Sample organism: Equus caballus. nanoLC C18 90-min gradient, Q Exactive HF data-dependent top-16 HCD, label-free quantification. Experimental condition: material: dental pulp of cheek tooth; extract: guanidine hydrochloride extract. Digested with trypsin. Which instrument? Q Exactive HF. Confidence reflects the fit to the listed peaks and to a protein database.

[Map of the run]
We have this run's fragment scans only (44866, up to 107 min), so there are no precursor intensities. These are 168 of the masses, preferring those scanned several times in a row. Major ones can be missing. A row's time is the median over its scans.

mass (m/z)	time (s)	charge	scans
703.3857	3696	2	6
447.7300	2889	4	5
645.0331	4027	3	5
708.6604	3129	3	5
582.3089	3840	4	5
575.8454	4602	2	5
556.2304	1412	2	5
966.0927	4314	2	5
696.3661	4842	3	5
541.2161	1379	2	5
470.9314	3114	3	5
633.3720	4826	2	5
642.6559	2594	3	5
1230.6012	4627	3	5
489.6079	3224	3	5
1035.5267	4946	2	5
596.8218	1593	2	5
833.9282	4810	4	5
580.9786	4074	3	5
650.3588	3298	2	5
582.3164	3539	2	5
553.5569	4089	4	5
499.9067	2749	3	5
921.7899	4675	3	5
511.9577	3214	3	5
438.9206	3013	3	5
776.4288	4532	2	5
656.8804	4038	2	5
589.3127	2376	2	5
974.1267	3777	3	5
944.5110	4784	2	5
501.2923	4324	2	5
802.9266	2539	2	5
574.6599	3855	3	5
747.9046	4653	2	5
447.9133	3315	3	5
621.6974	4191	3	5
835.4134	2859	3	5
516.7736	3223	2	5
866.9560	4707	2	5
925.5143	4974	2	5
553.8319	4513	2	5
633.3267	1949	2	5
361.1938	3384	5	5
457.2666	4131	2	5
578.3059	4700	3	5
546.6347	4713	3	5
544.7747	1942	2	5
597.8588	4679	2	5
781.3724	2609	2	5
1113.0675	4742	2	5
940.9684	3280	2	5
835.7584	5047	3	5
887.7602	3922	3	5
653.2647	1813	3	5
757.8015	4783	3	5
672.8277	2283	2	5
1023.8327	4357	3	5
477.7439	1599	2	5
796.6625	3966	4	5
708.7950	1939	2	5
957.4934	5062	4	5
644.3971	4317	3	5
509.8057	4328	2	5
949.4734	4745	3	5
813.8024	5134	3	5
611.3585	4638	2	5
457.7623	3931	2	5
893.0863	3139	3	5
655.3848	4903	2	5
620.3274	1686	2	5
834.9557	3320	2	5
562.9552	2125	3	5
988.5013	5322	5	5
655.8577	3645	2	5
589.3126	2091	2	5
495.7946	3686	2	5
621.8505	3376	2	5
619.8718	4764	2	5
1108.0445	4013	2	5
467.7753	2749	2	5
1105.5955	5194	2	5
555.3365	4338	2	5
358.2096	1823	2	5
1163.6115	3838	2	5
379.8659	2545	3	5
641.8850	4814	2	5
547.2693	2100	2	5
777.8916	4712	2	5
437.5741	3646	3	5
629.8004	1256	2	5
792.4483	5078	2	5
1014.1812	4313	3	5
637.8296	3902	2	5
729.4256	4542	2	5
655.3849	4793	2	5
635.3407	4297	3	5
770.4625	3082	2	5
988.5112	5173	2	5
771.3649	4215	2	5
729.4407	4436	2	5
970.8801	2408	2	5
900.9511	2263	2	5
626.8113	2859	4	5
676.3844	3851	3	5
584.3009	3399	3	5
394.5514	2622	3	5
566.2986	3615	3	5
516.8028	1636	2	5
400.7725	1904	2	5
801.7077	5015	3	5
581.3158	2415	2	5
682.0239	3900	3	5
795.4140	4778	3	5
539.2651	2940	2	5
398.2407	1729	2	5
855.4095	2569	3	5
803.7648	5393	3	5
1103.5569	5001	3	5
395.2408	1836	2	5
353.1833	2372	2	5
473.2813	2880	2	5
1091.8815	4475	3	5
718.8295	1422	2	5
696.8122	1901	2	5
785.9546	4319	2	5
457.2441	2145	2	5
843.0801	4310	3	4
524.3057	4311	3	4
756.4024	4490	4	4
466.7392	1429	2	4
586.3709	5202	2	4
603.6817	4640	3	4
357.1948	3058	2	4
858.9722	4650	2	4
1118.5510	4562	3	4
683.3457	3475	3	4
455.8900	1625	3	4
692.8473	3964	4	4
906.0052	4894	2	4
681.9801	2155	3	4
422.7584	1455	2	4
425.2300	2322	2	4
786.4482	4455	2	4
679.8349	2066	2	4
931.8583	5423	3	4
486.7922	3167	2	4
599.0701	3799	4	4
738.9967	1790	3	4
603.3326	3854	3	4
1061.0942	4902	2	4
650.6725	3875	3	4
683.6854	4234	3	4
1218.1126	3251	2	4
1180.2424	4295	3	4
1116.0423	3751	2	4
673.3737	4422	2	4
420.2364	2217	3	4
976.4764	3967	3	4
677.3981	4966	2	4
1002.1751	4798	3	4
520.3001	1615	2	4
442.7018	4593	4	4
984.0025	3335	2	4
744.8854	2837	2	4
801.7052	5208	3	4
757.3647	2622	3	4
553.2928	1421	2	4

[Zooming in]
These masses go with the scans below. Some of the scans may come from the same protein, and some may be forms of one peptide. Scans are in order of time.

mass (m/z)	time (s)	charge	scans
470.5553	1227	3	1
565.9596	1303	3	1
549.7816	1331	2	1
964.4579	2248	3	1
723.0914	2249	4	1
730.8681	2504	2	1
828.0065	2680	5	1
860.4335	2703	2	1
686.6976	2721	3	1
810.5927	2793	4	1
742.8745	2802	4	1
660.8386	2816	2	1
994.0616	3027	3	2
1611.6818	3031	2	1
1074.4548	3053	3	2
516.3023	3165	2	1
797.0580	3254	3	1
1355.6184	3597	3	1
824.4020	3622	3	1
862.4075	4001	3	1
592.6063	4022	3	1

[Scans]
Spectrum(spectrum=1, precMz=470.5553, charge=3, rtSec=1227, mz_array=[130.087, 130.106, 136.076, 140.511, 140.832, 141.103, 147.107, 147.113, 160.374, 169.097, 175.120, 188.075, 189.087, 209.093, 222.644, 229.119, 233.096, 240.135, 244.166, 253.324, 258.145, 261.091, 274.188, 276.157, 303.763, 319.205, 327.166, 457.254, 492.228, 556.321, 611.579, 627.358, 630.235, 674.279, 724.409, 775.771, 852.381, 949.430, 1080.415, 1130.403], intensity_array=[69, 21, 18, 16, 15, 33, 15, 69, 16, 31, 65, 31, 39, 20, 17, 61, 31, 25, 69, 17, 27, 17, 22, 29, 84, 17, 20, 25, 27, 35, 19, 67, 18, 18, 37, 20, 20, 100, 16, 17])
Identified fragments:
  130.09 y1-NH3
  147.11 y1
  233.10 a2
  258.15 y2-H2O
  261.09 b2
  276.16 y2
  327.17 int PTQ
  492.23 y4
  674.28 int PTQMSE
  852.38 y7
  949.43 y8
Peptide matches: {"MEAKPTQMSEEK with an M+1 precursor": "99%"}

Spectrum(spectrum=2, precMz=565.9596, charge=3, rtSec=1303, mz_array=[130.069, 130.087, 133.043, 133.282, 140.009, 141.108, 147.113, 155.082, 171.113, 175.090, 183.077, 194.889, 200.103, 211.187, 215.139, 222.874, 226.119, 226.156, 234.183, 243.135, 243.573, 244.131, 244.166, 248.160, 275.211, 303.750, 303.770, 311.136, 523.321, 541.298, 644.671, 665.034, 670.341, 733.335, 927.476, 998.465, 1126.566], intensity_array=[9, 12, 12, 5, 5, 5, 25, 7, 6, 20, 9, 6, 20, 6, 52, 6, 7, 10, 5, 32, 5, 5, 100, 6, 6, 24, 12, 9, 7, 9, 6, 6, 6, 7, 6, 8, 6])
Identified fragments:
  130.09 y1-NH3
  147.11 y1
  200.10 int AQ
  215.14 a2
  226.16 y2-H2O
  243.14 b2
  244.17 y2
  541.30 y5
  670.34 y6
  927.48 y8
  1126.57 y10
Peptide matches: {"IEAQQAQKEEAPEPK": "99%"}

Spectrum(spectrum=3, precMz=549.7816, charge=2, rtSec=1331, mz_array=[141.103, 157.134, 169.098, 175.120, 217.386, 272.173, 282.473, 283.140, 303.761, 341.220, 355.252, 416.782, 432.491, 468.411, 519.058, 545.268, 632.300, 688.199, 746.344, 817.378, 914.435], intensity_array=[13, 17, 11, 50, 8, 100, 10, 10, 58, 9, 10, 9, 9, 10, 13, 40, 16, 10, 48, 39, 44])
Identified fragments:
  141.10 int PA-CO
  157.13 a2
  169.10 int PA
  175.12 y1
  283.14 int PAN
  545.27 y5
  632.30 y6
  746.34 y7
  817.38 y8
  914.44 y9
Peptide matches: {"ALPANSPGESR": "99%"}

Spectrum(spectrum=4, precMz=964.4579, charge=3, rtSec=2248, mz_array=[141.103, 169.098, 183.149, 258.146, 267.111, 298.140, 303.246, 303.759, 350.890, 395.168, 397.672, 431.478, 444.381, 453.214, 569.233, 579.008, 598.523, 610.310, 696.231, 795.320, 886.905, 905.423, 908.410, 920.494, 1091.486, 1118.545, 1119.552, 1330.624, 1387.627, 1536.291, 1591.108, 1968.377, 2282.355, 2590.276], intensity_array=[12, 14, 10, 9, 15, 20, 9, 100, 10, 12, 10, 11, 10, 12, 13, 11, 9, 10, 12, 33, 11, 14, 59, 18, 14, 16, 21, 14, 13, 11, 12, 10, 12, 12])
Identified fragments:
  258.15 y2-H2O
  267.11 b2
  298.14 int PAE
  395.17 b3
  453.21 y8^2
  569.23 b5
  795.32 b7
  905.42 y8
  908.41 b8
  1091.49 y10
  1118.55 b10
  1119.55 b10 M+1
  1330.62 y13
  1387.63 y14
Peptide matches: {"HEQSSPEIPLPAESGPAAGEGKEEGEEK with an M+2 precursor": "90%"}

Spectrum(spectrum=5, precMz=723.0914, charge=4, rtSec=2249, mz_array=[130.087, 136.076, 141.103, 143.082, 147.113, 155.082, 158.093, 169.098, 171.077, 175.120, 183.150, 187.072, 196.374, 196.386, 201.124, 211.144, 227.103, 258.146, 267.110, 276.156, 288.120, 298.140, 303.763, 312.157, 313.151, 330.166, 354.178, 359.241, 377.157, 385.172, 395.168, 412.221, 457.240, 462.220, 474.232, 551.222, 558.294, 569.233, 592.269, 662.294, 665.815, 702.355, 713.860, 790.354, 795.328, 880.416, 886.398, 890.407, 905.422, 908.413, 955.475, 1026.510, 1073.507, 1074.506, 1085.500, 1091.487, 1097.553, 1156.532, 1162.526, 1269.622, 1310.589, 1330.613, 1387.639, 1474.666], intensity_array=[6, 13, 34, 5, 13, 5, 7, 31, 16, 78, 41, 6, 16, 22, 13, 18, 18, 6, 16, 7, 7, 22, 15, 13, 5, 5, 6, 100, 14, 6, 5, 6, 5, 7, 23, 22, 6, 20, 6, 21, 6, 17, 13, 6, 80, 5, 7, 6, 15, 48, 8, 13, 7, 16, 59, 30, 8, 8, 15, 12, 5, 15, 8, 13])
Identified fragments:
  130.09 y1-NH3
  147.11 y1
  258.15 y2-H2O
  267.11 b2
  276.16 y2
  288.12 int AES
  298.14 int PAE
  313.15 int SGPA
  377.16 b3-H2O
  385.17 int PAES
  395.17 b3
  462.22 y4
  551.22 b5-H2O
  569.23 b5
  665.82 y13^2
  795.33 b7
  880.42 a8
  886.40 y18^2
  890.41 b8-H2O
  905.42 y8
  908.41 b8
  1091.49 y10
  1162.53 y11
  1269.62 b12-NH3
  1330.61 y13
  1387.64 y14
  1474.67 y15
Peptide matches: {"HEQSSPEIPLPAESGPAAGEGKEEGEEK": "99%"}

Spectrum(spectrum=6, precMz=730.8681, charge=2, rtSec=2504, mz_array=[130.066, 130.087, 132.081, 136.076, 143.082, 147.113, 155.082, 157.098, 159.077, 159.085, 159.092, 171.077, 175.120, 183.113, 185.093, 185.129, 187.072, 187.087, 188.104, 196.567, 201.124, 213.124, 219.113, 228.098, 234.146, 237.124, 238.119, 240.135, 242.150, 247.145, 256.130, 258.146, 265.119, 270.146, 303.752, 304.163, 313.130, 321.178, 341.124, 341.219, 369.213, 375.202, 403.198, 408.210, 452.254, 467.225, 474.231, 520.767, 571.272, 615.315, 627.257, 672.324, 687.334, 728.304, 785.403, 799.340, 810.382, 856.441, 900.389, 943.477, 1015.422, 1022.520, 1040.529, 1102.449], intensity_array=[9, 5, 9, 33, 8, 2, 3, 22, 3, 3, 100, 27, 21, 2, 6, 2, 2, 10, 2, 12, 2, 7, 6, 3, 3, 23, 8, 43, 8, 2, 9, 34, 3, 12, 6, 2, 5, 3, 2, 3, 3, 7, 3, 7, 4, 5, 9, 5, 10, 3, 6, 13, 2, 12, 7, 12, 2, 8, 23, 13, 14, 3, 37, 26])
Identified fragments:
  130.09 y1-NH3
  136.08 imm. Y
  147.11 y1
  157.10 b2
  234.15 y2
  238.12 int PSA-H2O
  240.14 b3-H2O
  256.13 int PSA
  258.15 b3
  321.18 y3
  369.21 int PSAL
  403.20 b4-H2O
  408.21 y4
  520.77 y10^2
  571.27 y5
  672.32 y6
  785.40 y7
  856.44 y8
  943.48 y9
  1022.52 y10-H2O
  1040.53 y10
Peptide matches: {"GVTYPSALTYSSSK": "99%"}

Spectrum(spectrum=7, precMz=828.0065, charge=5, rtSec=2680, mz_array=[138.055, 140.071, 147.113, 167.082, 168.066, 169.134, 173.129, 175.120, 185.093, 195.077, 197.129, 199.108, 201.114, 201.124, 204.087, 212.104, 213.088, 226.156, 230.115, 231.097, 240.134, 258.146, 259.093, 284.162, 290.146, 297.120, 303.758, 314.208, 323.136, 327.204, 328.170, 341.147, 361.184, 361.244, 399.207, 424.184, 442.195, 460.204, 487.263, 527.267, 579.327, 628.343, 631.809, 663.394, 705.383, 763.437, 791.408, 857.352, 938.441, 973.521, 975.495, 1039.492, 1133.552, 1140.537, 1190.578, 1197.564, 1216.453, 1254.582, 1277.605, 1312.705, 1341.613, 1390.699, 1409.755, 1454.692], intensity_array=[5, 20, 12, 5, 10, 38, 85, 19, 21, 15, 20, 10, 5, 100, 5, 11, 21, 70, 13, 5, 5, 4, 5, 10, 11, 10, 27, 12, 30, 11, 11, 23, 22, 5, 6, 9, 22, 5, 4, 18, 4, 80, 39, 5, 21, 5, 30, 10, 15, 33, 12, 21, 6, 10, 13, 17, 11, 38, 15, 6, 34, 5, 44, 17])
Identified fragments:
  147.11 y1
  213.09 b2-H2O
  231.10 b2
  341.15 b3-H2O
  361.24 y3
  442.20 b4-H2O
  460.20 b4
  487.26 y8^2
  579.33 y15^3
  705.38 y12^2
  973.52 y8
  1312.71 y11
  1409.76 y12
Peptide matches: {"ETQTPVMAQPKEDEEEEDDVVTPKPPIEPEEEKTLK with an M+1 precursor": "60%"}

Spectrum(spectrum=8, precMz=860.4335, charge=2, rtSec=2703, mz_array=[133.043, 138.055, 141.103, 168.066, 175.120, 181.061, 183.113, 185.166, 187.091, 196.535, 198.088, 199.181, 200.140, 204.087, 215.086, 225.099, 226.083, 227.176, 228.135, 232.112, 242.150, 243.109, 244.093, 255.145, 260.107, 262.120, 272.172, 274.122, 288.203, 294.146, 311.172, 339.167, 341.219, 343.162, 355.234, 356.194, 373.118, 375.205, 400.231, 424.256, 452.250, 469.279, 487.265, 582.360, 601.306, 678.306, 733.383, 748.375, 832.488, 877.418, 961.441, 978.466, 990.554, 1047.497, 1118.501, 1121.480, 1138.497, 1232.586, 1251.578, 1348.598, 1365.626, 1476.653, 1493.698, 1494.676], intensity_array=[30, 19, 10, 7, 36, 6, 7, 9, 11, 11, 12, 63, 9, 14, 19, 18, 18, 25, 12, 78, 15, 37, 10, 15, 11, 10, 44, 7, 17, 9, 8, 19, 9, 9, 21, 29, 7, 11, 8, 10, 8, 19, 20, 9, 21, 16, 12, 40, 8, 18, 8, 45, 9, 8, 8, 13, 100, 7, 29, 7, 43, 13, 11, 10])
Identified fragments:
  133.04 imm. C(cam)
  175.12 y1
  199.18 a2
  200.14 int NI-CO
  227.18 b2
  228.14 int NI
  242.15 int IQ
  243.11 int QN
  255.15 y2-NH3
  262.12 int FN
  272.17 y2
  274.12 int IC(cam)
  355.23 b3
  356.19 int IQN
  400.23 y3
  452.25 b4-NH3
  469.28 b4
  487.27 y4
  582.36 b5
  601.31 y5
  748.38 y6
  877.42 y7
  961.44 y8-NH3
  978.47 y8
  1121.48 y9-NH3
  1138.50 y9
  1251.58 y10
  1348.60 y11-NH3
  1365.63 y11
  1476.65 y12-NH3
Peptide matches: {"IIQNIC(cam)TEFNSQPR": "99%"}

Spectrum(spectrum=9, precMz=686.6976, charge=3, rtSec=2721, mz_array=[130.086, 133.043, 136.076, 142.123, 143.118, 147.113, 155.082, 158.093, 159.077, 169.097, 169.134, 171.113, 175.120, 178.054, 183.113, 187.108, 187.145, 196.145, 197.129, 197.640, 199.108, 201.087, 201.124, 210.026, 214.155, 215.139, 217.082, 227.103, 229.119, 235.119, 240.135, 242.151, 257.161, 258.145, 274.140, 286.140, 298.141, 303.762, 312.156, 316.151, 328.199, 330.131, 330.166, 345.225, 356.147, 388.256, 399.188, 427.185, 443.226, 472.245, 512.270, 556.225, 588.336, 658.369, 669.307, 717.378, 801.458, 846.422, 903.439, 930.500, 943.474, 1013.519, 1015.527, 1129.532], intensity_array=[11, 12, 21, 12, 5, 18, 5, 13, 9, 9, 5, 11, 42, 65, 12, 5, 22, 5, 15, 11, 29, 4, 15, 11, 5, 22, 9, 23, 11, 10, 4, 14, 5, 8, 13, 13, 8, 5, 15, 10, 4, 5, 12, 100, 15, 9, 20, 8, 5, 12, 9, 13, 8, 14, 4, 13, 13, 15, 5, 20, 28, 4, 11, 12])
Identified fragments:
  130.09 y1-NH3
  147.11 y1
  187.15 a2
  197.13 b2-H2O
  215.14 b2
  257.16 y2-H2O
  258.15 y2-NH3
  298.14 int TDV-H2O
  312.16 b3-H2O
  316.15 int TDV
  330.13 int EEA
  330.17 b3
  356.15 int PEE
  388.26 y3
  427.19 int PEEA
  472.25 y8^2
  512.27 b5-H2O
  556.23 int PEEAE
  588.34 y5
  669.31 int PEEAEL
  717.38 y6
  846.42 y7
  943.47 y8
  1015.53 b9
Peptide matches: {"ITDVTLKDEVPEEAELQK with an M+1 precursor": "99%"}

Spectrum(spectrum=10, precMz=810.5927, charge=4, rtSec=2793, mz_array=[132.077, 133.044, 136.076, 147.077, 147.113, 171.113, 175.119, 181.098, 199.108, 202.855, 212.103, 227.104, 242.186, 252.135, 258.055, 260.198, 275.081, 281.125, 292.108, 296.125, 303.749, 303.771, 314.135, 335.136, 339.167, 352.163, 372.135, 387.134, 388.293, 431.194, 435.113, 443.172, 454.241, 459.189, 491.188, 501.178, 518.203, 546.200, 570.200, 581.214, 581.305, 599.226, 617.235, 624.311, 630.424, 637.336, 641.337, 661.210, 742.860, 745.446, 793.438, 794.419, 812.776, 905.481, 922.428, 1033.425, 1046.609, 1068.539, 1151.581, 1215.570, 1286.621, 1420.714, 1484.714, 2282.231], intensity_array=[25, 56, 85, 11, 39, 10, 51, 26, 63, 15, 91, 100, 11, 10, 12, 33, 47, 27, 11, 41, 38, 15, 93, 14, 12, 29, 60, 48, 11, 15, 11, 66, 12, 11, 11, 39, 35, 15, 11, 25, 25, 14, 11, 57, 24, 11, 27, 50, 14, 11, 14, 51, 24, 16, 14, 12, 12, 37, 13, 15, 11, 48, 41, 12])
Identified fragments:
  133.04 imm. C(cam)
  136.08 imm. Y
  147.08 a2
  147.11 y1
  242.19 y2-H2O
  260.20 y2
  296.13 int PES-H2O
  314.14 int PES
  372.14 int PNC(cam)
  387.13 int PEC(cam)
  388.29 y3
  435.11 int C(cam)NC(cam)
  443.17 int PNC(cam)A
  501.18 int PEC(cam)N
  518.20 a5
  546.20 b5
  599.23 b6-H2O
  617.24 b6
  630.42 y5
  661.21 int PEC(cam)NC(cam)
  742.86 y12^2
  745.45 y6
  905.48 y7
  1068.54 y8
  1151.58 y9-CH4SO
  1215.57 y9
  1286.62 y10
  1420.71 y12-CH4SO
  1484.71 y12
Peptide matches: {"SSPNC(cam)APEC(cam)NC(cam)PESYPTAM(ox)YC(cam)DELKLK with an M+2 precursor": "85%"}

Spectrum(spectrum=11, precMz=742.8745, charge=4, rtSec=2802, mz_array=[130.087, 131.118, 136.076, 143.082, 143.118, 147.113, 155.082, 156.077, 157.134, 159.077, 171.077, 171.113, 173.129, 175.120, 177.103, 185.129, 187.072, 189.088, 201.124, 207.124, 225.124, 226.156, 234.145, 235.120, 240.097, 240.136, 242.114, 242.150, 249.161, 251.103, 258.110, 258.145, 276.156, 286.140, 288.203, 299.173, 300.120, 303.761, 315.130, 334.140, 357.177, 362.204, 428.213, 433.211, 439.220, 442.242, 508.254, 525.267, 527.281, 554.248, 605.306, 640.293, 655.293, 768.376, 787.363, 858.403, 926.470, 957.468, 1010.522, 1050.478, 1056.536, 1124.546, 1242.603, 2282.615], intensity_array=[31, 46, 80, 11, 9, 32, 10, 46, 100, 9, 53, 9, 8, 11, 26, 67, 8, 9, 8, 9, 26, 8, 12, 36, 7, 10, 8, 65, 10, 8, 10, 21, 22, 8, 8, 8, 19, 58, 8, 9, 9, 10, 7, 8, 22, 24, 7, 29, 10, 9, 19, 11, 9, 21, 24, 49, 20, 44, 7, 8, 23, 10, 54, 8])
Identified fragments:
  130.09 y1-NH3
  136.08 imm. Y
  147.11 y1
  157.13 a2
  185.13 b2
  242.15 int AGL
  258.15 y2-H2O
  276.16 y2
  357.18 int DAGL
  439.22 y3
  508.25 int HLQE
  554.25 y4
  605.31 int PHLQE
  655.29 y5
  768.38 y6
  1124.55 y10
Peptide matches: {"LATSEQPHLQEPTEGPKDAGLLTDYEK with an M+1 precursor": "90%"}

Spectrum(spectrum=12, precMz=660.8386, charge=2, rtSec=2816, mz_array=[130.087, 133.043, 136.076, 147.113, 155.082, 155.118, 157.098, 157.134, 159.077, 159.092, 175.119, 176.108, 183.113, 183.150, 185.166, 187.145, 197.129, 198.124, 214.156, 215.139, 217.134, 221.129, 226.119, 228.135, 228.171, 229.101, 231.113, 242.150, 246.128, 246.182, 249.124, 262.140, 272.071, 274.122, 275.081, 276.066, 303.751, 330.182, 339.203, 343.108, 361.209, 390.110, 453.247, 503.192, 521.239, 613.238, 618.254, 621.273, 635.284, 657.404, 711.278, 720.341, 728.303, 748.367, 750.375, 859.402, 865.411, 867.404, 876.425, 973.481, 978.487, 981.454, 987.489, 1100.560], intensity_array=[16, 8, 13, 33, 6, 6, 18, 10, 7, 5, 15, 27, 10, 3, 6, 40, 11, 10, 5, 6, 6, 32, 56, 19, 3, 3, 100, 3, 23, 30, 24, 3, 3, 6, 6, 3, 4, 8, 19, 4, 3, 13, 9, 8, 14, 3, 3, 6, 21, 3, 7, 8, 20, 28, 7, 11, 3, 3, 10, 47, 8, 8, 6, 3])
Identified fragments:
  130.09 y1-NH3
  133.04 imm. C(cam)
  147.11 y1
  197.13 int VP
  198.12 int PQ-CO
  214.16 int QI-CO
  221.13 a2
  226.12 int PQ
  228.14 int IN
  228.17 y2-H2O
  231.11 b2-H2O
  242.15 int QI
  246.18 y2
  249.12 b2
  275.08 int NC(cam)
  276.07 int C(cam)D
  330.18 b3-H2O
  339.20 int PQI
  361.21 y3
  390.11 int NC(cam)D
  453.25 int PQIN
  503.19 int INC(cam)D
  521.24 y4
  618.25 y5-NH3
  635.28 y5
  728.30 int PQINC(cam)D
  748.37 y6
  859.40 y7-NH3
  876.43 y7
  973.48 y8
Peptide matches: {"FTVPQINC(cam)DVK": "99%"}

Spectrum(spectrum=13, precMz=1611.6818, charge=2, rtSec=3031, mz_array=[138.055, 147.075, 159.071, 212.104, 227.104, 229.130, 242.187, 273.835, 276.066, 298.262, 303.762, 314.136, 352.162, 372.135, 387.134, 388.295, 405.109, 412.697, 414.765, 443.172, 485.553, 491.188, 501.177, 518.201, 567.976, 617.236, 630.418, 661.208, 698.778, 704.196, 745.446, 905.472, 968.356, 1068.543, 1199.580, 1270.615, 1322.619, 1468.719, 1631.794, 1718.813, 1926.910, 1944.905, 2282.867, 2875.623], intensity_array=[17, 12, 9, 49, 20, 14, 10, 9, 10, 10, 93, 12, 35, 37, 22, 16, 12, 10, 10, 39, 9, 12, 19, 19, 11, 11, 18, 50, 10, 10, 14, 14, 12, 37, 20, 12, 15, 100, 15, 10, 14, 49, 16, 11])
Identified fragments:
  147.08 a2
  242.19 y2-H2O
  314.14 int PES
  372.14 int PNC(cam)
  387.13 int PEC(cam)
  388.30 y3
  405.11 int C(cam)DE
  443.17 int PNC(cam)A
  501.18 int PEC(cam)N
  617.24 b6
  630.42 y5
  661.21 int PEC(cam)NC(cam)
  745.45 y6
  905.47 y7
  1068.54 y8
  1199.58 y9
  1270.62 y10
  1468.72 y12
  1631.79 y13
  1718.81 y14
  1926.91 y16-H2O
  1944.91 y16
Peptide matches: {"SSPNC(cam)APEC(cam)NC(cam)PESYPTAMYC(cam)DELKLK with an M+1 precursor": "90%"}

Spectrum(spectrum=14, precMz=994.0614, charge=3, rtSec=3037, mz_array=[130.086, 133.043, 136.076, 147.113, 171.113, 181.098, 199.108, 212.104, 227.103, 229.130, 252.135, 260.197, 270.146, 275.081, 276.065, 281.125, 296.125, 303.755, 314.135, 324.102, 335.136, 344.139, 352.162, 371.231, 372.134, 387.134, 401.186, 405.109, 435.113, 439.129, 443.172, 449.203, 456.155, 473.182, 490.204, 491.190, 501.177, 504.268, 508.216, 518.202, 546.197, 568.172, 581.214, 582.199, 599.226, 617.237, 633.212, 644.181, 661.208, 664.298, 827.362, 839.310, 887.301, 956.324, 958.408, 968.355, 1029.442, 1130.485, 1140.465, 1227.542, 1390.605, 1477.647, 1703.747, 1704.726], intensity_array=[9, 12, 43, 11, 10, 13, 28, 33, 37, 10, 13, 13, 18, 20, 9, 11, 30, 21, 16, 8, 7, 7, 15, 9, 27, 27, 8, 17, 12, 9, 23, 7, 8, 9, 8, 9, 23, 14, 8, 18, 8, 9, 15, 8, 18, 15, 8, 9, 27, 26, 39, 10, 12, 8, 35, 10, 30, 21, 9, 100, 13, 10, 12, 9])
Identified fragments:
  130.09 y1-NH3
  133.04 imm. C(cam)
  136.08 imm. Y
  147.11 y1
  252.14 int PTA-H2O
  260.20 y2
  270.15 int PTA
  296.13 int PES-H2O
  314.14 int PES
  371.23 y3-H2O
  372.13 int PNC(cam)
  387.13 int PEC(cam)
  401.19 int PTAM
  405.11 int C(cam)DE
  435.11 int C(cam)NC(cam)
  439.13 int YC(cam)D
  443.17 int PNC(cam)A
  449.20 int SYPT
  501.18 int PEC(cam)N
  504.27 y4
  518.20 a5
  546.20 b5
  568.17 int YC(cam)DE
  599.23 b6-H2O
  617.24 b6
  661.21 int PEC(cam)NC(cam)
  664.30 y5
  827.36 y6
  958.41 y7
  1029.44 y8
  1130.49 y9
  1227.54 y10
  1390.61 y11
  1477.65 y12
  1703.75 y14
Peptide matches: {"SSPNC(cam)APEC(cam)NC(cam)PESYPTAMYC(cam)DELK": "99%"}

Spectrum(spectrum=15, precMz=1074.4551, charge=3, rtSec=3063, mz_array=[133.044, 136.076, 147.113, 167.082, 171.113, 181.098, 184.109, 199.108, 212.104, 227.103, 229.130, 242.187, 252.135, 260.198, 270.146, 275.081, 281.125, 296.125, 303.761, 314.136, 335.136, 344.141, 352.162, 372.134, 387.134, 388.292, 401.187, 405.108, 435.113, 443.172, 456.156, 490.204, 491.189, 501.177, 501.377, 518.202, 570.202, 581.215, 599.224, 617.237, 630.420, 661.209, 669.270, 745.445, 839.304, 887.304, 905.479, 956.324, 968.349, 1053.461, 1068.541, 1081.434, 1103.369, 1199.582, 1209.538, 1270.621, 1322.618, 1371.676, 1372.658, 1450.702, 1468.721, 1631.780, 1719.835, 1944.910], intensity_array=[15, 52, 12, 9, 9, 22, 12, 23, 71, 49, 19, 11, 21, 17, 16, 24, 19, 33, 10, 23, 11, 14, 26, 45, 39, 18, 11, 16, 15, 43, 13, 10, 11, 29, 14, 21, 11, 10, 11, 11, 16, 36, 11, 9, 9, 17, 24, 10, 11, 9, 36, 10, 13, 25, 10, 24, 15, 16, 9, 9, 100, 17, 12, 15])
Relative to scan 14, the neutral mass is about 241.18 Da heavier. The peaks in common include scan 14's b6, y1 and y2. Moved by the same mass: that scan's y4 to 745.45 (y6 here), y5 to 905.48 (y7 here), y6 to 1068.54 (y8 here), y7 to 1199.58 (y9 here), y8 to 1270.62 (y10 here).
Identified fragments:
  133.04 imm. C(cam)
  136.08 imm. Y
  147.11 y1
  242.19 y2-H2O
  252.14 int PTA-H2O
  260.20 y2
  270.15 int PTA
  296.13 int PES-H2O
  314.14 int PES
  372.13 int PNC(cam)
  387.13 int PEC(cam)
  388.29 y3
  401.19 int PTAM
  405.11 int C(cam)DE
  435.11 int C(cam)NC(cam)
  443.17 int PNC(cam)A
  501.18 int PEC(cam)N
  501.38 y4
  599.22 b6-H2O
  617.24 b6
  630.42 y5
  661.21 int PEC(cam)NC(cam)
  669.27 int PNC(cam)APE
  745.45 y6
  905.48 y7
  1068.54 y8
  1199.58 y9
  1270.62 y10
  1371.68 y11
  1450.70 y12-H2O
  1468.72 y12
  1631.78 y13
  1944.91 y16
Peptide matches: {"SSPNC(cam)APEC(cam)NC(cam)PESYPTAMYC(cam)DELKLK": "99%"}

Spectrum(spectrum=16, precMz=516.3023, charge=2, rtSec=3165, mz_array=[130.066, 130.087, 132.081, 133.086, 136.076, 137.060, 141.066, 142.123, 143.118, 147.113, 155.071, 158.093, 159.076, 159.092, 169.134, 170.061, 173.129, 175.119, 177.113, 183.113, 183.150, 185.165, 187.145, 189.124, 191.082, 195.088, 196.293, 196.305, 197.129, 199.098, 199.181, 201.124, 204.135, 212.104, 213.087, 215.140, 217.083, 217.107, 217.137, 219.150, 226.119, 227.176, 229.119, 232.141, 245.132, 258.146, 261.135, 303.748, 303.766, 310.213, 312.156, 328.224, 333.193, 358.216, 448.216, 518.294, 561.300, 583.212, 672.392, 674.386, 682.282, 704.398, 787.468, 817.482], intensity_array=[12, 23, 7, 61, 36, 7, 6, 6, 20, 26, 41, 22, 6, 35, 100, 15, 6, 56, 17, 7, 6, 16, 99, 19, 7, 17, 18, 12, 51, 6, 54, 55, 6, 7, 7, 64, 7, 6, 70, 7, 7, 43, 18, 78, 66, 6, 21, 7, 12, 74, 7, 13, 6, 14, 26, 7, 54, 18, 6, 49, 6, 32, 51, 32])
Identified fragments:
  158.09 y1-NH3
  175.12 y1
  217.14 a2
  232.14 y2
  245.13 b2
  310.21 int LIT-H2O
  328.22 int LIT
  358.22 b3
  448.22 y4
  561.30 y5
  674.39 y6
  787.47 y7
Peptide matches: {"LMILITDGR": "99%"}

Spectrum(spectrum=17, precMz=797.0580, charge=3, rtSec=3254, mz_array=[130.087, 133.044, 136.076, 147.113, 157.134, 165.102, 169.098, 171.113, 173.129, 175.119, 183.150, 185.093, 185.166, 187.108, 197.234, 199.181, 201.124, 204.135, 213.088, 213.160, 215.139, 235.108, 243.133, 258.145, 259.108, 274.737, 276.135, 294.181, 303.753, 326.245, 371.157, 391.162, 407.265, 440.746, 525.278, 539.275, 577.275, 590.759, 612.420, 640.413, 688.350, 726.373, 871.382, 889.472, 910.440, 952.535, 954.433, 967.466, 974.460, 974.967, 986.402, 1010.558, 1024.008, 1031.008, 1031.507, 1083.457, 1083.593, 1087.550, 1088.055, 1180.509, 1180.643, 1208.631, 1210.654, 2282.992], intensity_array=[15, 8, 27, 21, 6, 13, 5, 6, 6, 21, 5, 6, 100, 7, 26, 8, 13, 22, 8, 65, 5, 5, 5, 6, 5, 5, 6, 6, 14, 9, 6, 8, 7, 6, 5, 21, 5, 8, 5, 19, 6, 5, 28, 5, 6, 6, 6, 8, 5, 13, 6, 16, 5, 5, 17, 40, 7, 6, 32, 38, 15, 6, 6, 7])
Identified fragments:
  133.04 imm. C(cam)
  136.08 imm. Y
  175.12 y1
  201.12 a2
  258.15 a3
  539.28 b10-H2O^2
  577.28 y4
  590.76 y9^2
  871.38 y6
  889.47 b8-H2O
  986.40 y7
  1083.46 y8
  1180.51 y9
  1180.64 a11
  1208.63 b11
Peptide matches: {"LDGNRLTHTSLPPDMYEC(cam)LR with an M+1 precursor": "90%"}

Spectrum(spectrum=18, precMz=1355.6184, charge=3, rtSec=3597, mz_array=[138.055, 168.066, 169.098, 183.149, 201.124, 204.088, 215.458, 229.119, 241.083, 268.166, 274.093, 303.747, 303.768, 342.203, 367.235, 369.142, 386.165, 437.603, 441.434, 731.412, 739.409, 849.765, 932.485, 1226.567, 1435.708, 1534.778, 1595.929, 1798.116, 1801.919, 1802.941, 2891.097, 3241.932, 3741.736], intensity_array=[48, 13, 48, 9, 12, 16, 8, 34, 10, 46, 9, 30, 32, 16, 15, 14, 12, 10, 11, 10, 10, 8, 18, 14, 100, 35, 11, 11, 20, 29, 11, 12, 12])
Identified fragments:
  241.08 b2-NH3
  268.17 int VPA
  367.24 int VPAV
  369.14 b3-NH3
  386.17 b3
  731.41 y6
  1226.57 y34^3
  1435.71 y12
  1534.78 y13
  1801.92 y16
Peptide matches: {"QEQATTEDMGPAEVNEDDSDVPAVVPLSEYDAVEREK with an M+2 precursor": "50%", "QEQATTEDMGPAEVN(deam)EDDSDVPAVVPLSEYDAVEREK with an M+1 precursor": "10%"}
A deamidated peptide is hard to tell from a heavier isotope of the unmodified one.

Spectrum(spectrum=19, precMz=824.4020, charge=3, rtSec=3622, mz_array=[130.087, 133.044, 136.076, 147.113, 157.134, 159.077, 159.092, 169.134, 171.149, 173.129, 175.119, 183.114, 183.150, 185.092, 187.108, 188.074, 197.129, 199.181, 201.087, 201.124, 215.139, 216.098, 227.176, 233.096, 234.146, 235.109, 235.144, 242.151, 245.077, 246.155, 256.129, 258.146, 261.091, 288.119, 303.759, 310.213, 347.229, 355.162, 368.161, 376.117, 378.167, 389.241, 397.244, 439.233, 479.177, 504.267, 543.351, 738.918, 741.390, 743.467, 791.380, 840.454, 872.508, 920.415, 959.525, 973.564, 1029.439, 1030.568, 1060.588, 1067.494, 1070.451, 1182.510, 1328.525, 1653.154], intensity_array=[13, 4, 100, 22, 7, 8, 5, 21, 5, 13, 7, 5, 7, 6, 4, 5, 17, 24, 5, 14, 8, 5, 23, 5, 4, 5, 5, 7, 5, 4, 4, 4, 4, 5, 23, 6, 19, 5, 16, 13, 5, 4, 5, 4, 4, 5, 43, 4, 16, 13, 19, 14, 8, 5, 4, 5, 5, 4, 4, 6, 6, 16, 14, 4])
Identified fragments:
  130.09 y1-NH3
  147.11 y1
  215.14 y4-NH3^2
  233.10 a2
  234.15 y2
  261.09 b2
  288.12 int SAE
  310.21 int PVL
  347.23 y3
  376.12 b3
  397.24 int TVPV
  543.35 y5
  743.47 y7
  872.51 y8
  1030.57 y10
  1070.45 b9
  1328.53 b11
Peptide matches: {"MEDVLEHTDEELSAETVPVLSK": "99%"}
Probable second peptide in the scan: FGYVDFESAEDLEK, charge 2, m/z 824.88; its peaks: b3 368.16, y3 389.24, y4 504.27, y7 791.38, y9 1067.49

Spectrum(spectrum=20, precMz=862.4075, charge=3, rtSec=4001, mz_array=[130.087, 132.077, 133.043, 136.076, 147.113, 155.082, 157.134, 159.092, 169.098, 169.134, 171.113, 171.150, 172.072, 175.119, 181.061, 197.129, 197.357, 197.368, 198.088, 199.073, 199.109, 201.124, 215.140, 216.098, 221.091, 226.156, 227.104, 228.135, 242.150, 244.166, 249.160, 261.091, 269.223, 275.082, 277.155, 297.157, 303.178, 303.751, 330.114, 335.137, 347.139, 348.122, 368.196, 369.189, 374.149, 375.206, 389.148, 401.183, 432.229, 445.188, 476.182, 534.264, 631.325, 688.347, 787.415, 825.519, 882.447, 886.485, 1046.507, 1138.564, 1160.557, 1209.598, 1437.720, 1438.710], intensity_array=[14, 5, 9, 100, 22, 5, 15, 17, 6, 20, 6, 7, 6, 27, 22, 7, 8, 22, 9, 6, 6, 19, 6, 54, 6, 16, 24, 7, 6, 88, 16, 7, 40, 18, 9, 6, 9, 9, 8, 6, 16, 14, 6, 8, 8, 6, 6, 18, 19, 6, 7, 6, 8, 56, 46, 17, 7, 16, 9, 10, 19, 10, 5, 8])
Identified fragments:
  130.09 y1-NH3
  133.04 imm. C(cam)
  136.08 imm. Y
  147.11 y1
  198.09 b2-H2O
  199.07 b2-NH3
  216.10 b2
  221.09 int GY
  226.16 y2-H2O
  228.14 int LN
  244.17 y2
  261.09 int ME
  275.08 int NC(cam)
  330.11 b3-NH3
  347.14 b3
  348.12 int MES
  374.15 int NC(cam)V
  375.21 y3
  389.15 int QME
  432.23 y4
  476.18 b4
  631.33 y6
  688.35 y7
  787.42 y8
  886.49 y9
  1046.51 y10
  1160.56 y11
Peptide matches: {"SQMESMLVN(deam)GYALNC(cam)VVGAQGMPK": "50%", "SQMESMLVNGYALNC(cam)VVGAQGMPK with an M+1 precursor": "40%"}
A deamidated peptide is hard to tell from a heavier isotope of the unmodified one.

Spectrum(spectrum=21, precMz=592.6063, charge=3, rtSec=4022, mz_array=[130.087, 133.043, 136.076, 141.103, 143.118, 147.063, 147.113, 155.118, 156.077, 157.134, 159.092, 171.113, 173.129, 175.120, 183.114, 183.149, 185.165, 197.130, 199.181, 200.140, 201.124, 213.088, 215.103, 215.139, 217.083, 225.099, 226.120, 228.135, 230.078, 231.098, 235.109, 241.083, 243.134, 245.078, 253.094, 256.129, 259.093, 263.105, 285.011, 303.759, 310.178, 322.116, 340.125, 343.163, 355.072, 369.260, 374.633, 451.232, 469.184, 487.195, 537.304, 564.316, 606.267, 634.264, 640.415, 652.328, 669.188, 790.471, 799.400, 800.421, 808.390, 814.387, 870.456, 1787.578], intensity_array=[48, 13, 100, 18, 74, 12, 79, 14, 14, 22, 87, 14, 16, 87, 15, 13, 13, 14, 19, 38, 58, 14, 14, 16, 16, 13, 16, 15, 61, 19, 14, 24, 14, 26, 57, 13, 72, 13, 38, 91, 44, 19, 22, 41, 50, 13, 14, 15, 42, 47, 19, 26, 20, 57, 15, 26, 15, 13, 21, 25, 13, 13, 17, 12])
Identified fragments:
  130.09 y1-NH3
  136.08 imm. Y
  147.11 y1
  225.10 a2
  253.09 b2
  310.18 y2
  322.12 b3-H2O
  340.13 b3
  343.16 int DNL
  469.18 b4-H2O
  487.20 b4
  537.30 y4
  606.27 a5
  634.26 b5
  652.33 y5
  799.40 y6
Peptide matches: {"DHSFFVDEFDNLYK": "99%"}

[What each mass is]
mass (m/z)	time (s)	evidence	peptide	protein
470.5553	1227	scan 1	MEAKPTQMSEEK with an M+1 precursor	AKAP12
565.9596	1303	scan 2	IEAQQAQKEEAPEPK	AKAP12
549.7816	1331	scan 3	ALPANSPGESR	ATP2B4
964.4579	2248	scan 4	HEQSSPEIPLPAESGPAAGEGKEEGEEK with an M+2 precursor	AKAP12
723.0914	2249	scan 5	HEQSSPEIPLPAESGPAAGEGKEEGEEK	AKAP12
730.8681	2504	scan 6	GVTYPSALTYSSSK	VIT
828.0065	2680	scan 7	ETQTPVMAQPKEDEEEEDDVVTPKPPIEPEEEKTLK with an M+1 precursor (uncertain)	DYNC1I2, if the peptide is right
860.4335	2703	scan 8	IIQNIC(cam)TEFNSQPR	VIT
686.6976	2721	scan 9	ITDVTLKDEVPEEAELQK with an M+1 precursor	AKAP12
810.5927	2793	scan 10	SSPNC(cam)APEC(cam)NC(cam)PESYPTAM(ox)YC(cam)DELKLK with an M+2 precursor	LUM
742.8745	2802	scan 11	LATSEQPHLQEPTEGPKDAGLLTDYEK with an M+1 precursor	AKAP12
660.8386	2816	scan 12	FTVPQINC(cam)DVK	VIT
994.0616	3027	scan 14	SSPNC(cam)APEC(cam)NC(cam)PESYPTAMYC(cam)DELK	LUM
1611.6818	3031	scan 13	SSPNC(cam)APEC(cam)NC(cam)PESYPTAMYC(cam)DELKLK with an M+1 precursor	LUM
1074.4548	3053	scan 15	SSPNC(cam)APEC(cam)NC(cam)PESYPTAMYC(cam)DELKLK	LUM
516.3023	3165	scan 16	LMILITDGR	VIT
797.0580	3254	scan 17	LDGNRLTHTSLPPDMYEC(cam)LR with an M+1 precursor	LUM
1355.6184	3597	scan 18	QEQATTEDMGPAEVNEDDSDVPAVVPLSEYDAVEREK with an M+2 precursor (uncertain)	AKAP12, if the peptide is right
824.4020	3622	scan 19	MEDVLEHTDEELSAETVPVLSK	AKAP12
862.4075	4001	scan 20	SQMESMLVN(deam)GYALNC(cam)VVGAQGMPK (uncertain)	TCP1
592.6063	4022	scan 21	DHSFFVDEFDNLYK	VIT

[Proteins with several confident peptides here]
- Scans 1, 2, 4, 5, 9, 11 and 19: 6 peptides of A-kinase anchoring protein 12 (AKAP12, A0A3Q2H659). These scans cover residues 235-262, 340-366, 832-846, 1204-1225, 1264-1281 and 1311-1322 of its 1742 residues. Scan 18 may belong here too.
- Scans 6, 8, 12, 16 and 21: 5 peptides of Vitrin (VIT, F6QP96). These scans cover residues 39-49, 198-211, 645-653, 695-708 and 713-726 of its 727 residues.
- Scans 10, 13, 14, 15 and 17: 3 peptides of Lumican (LUM, A0A9L0T021). These scans cover residues 49-75 and 327-346 of its 354 residues.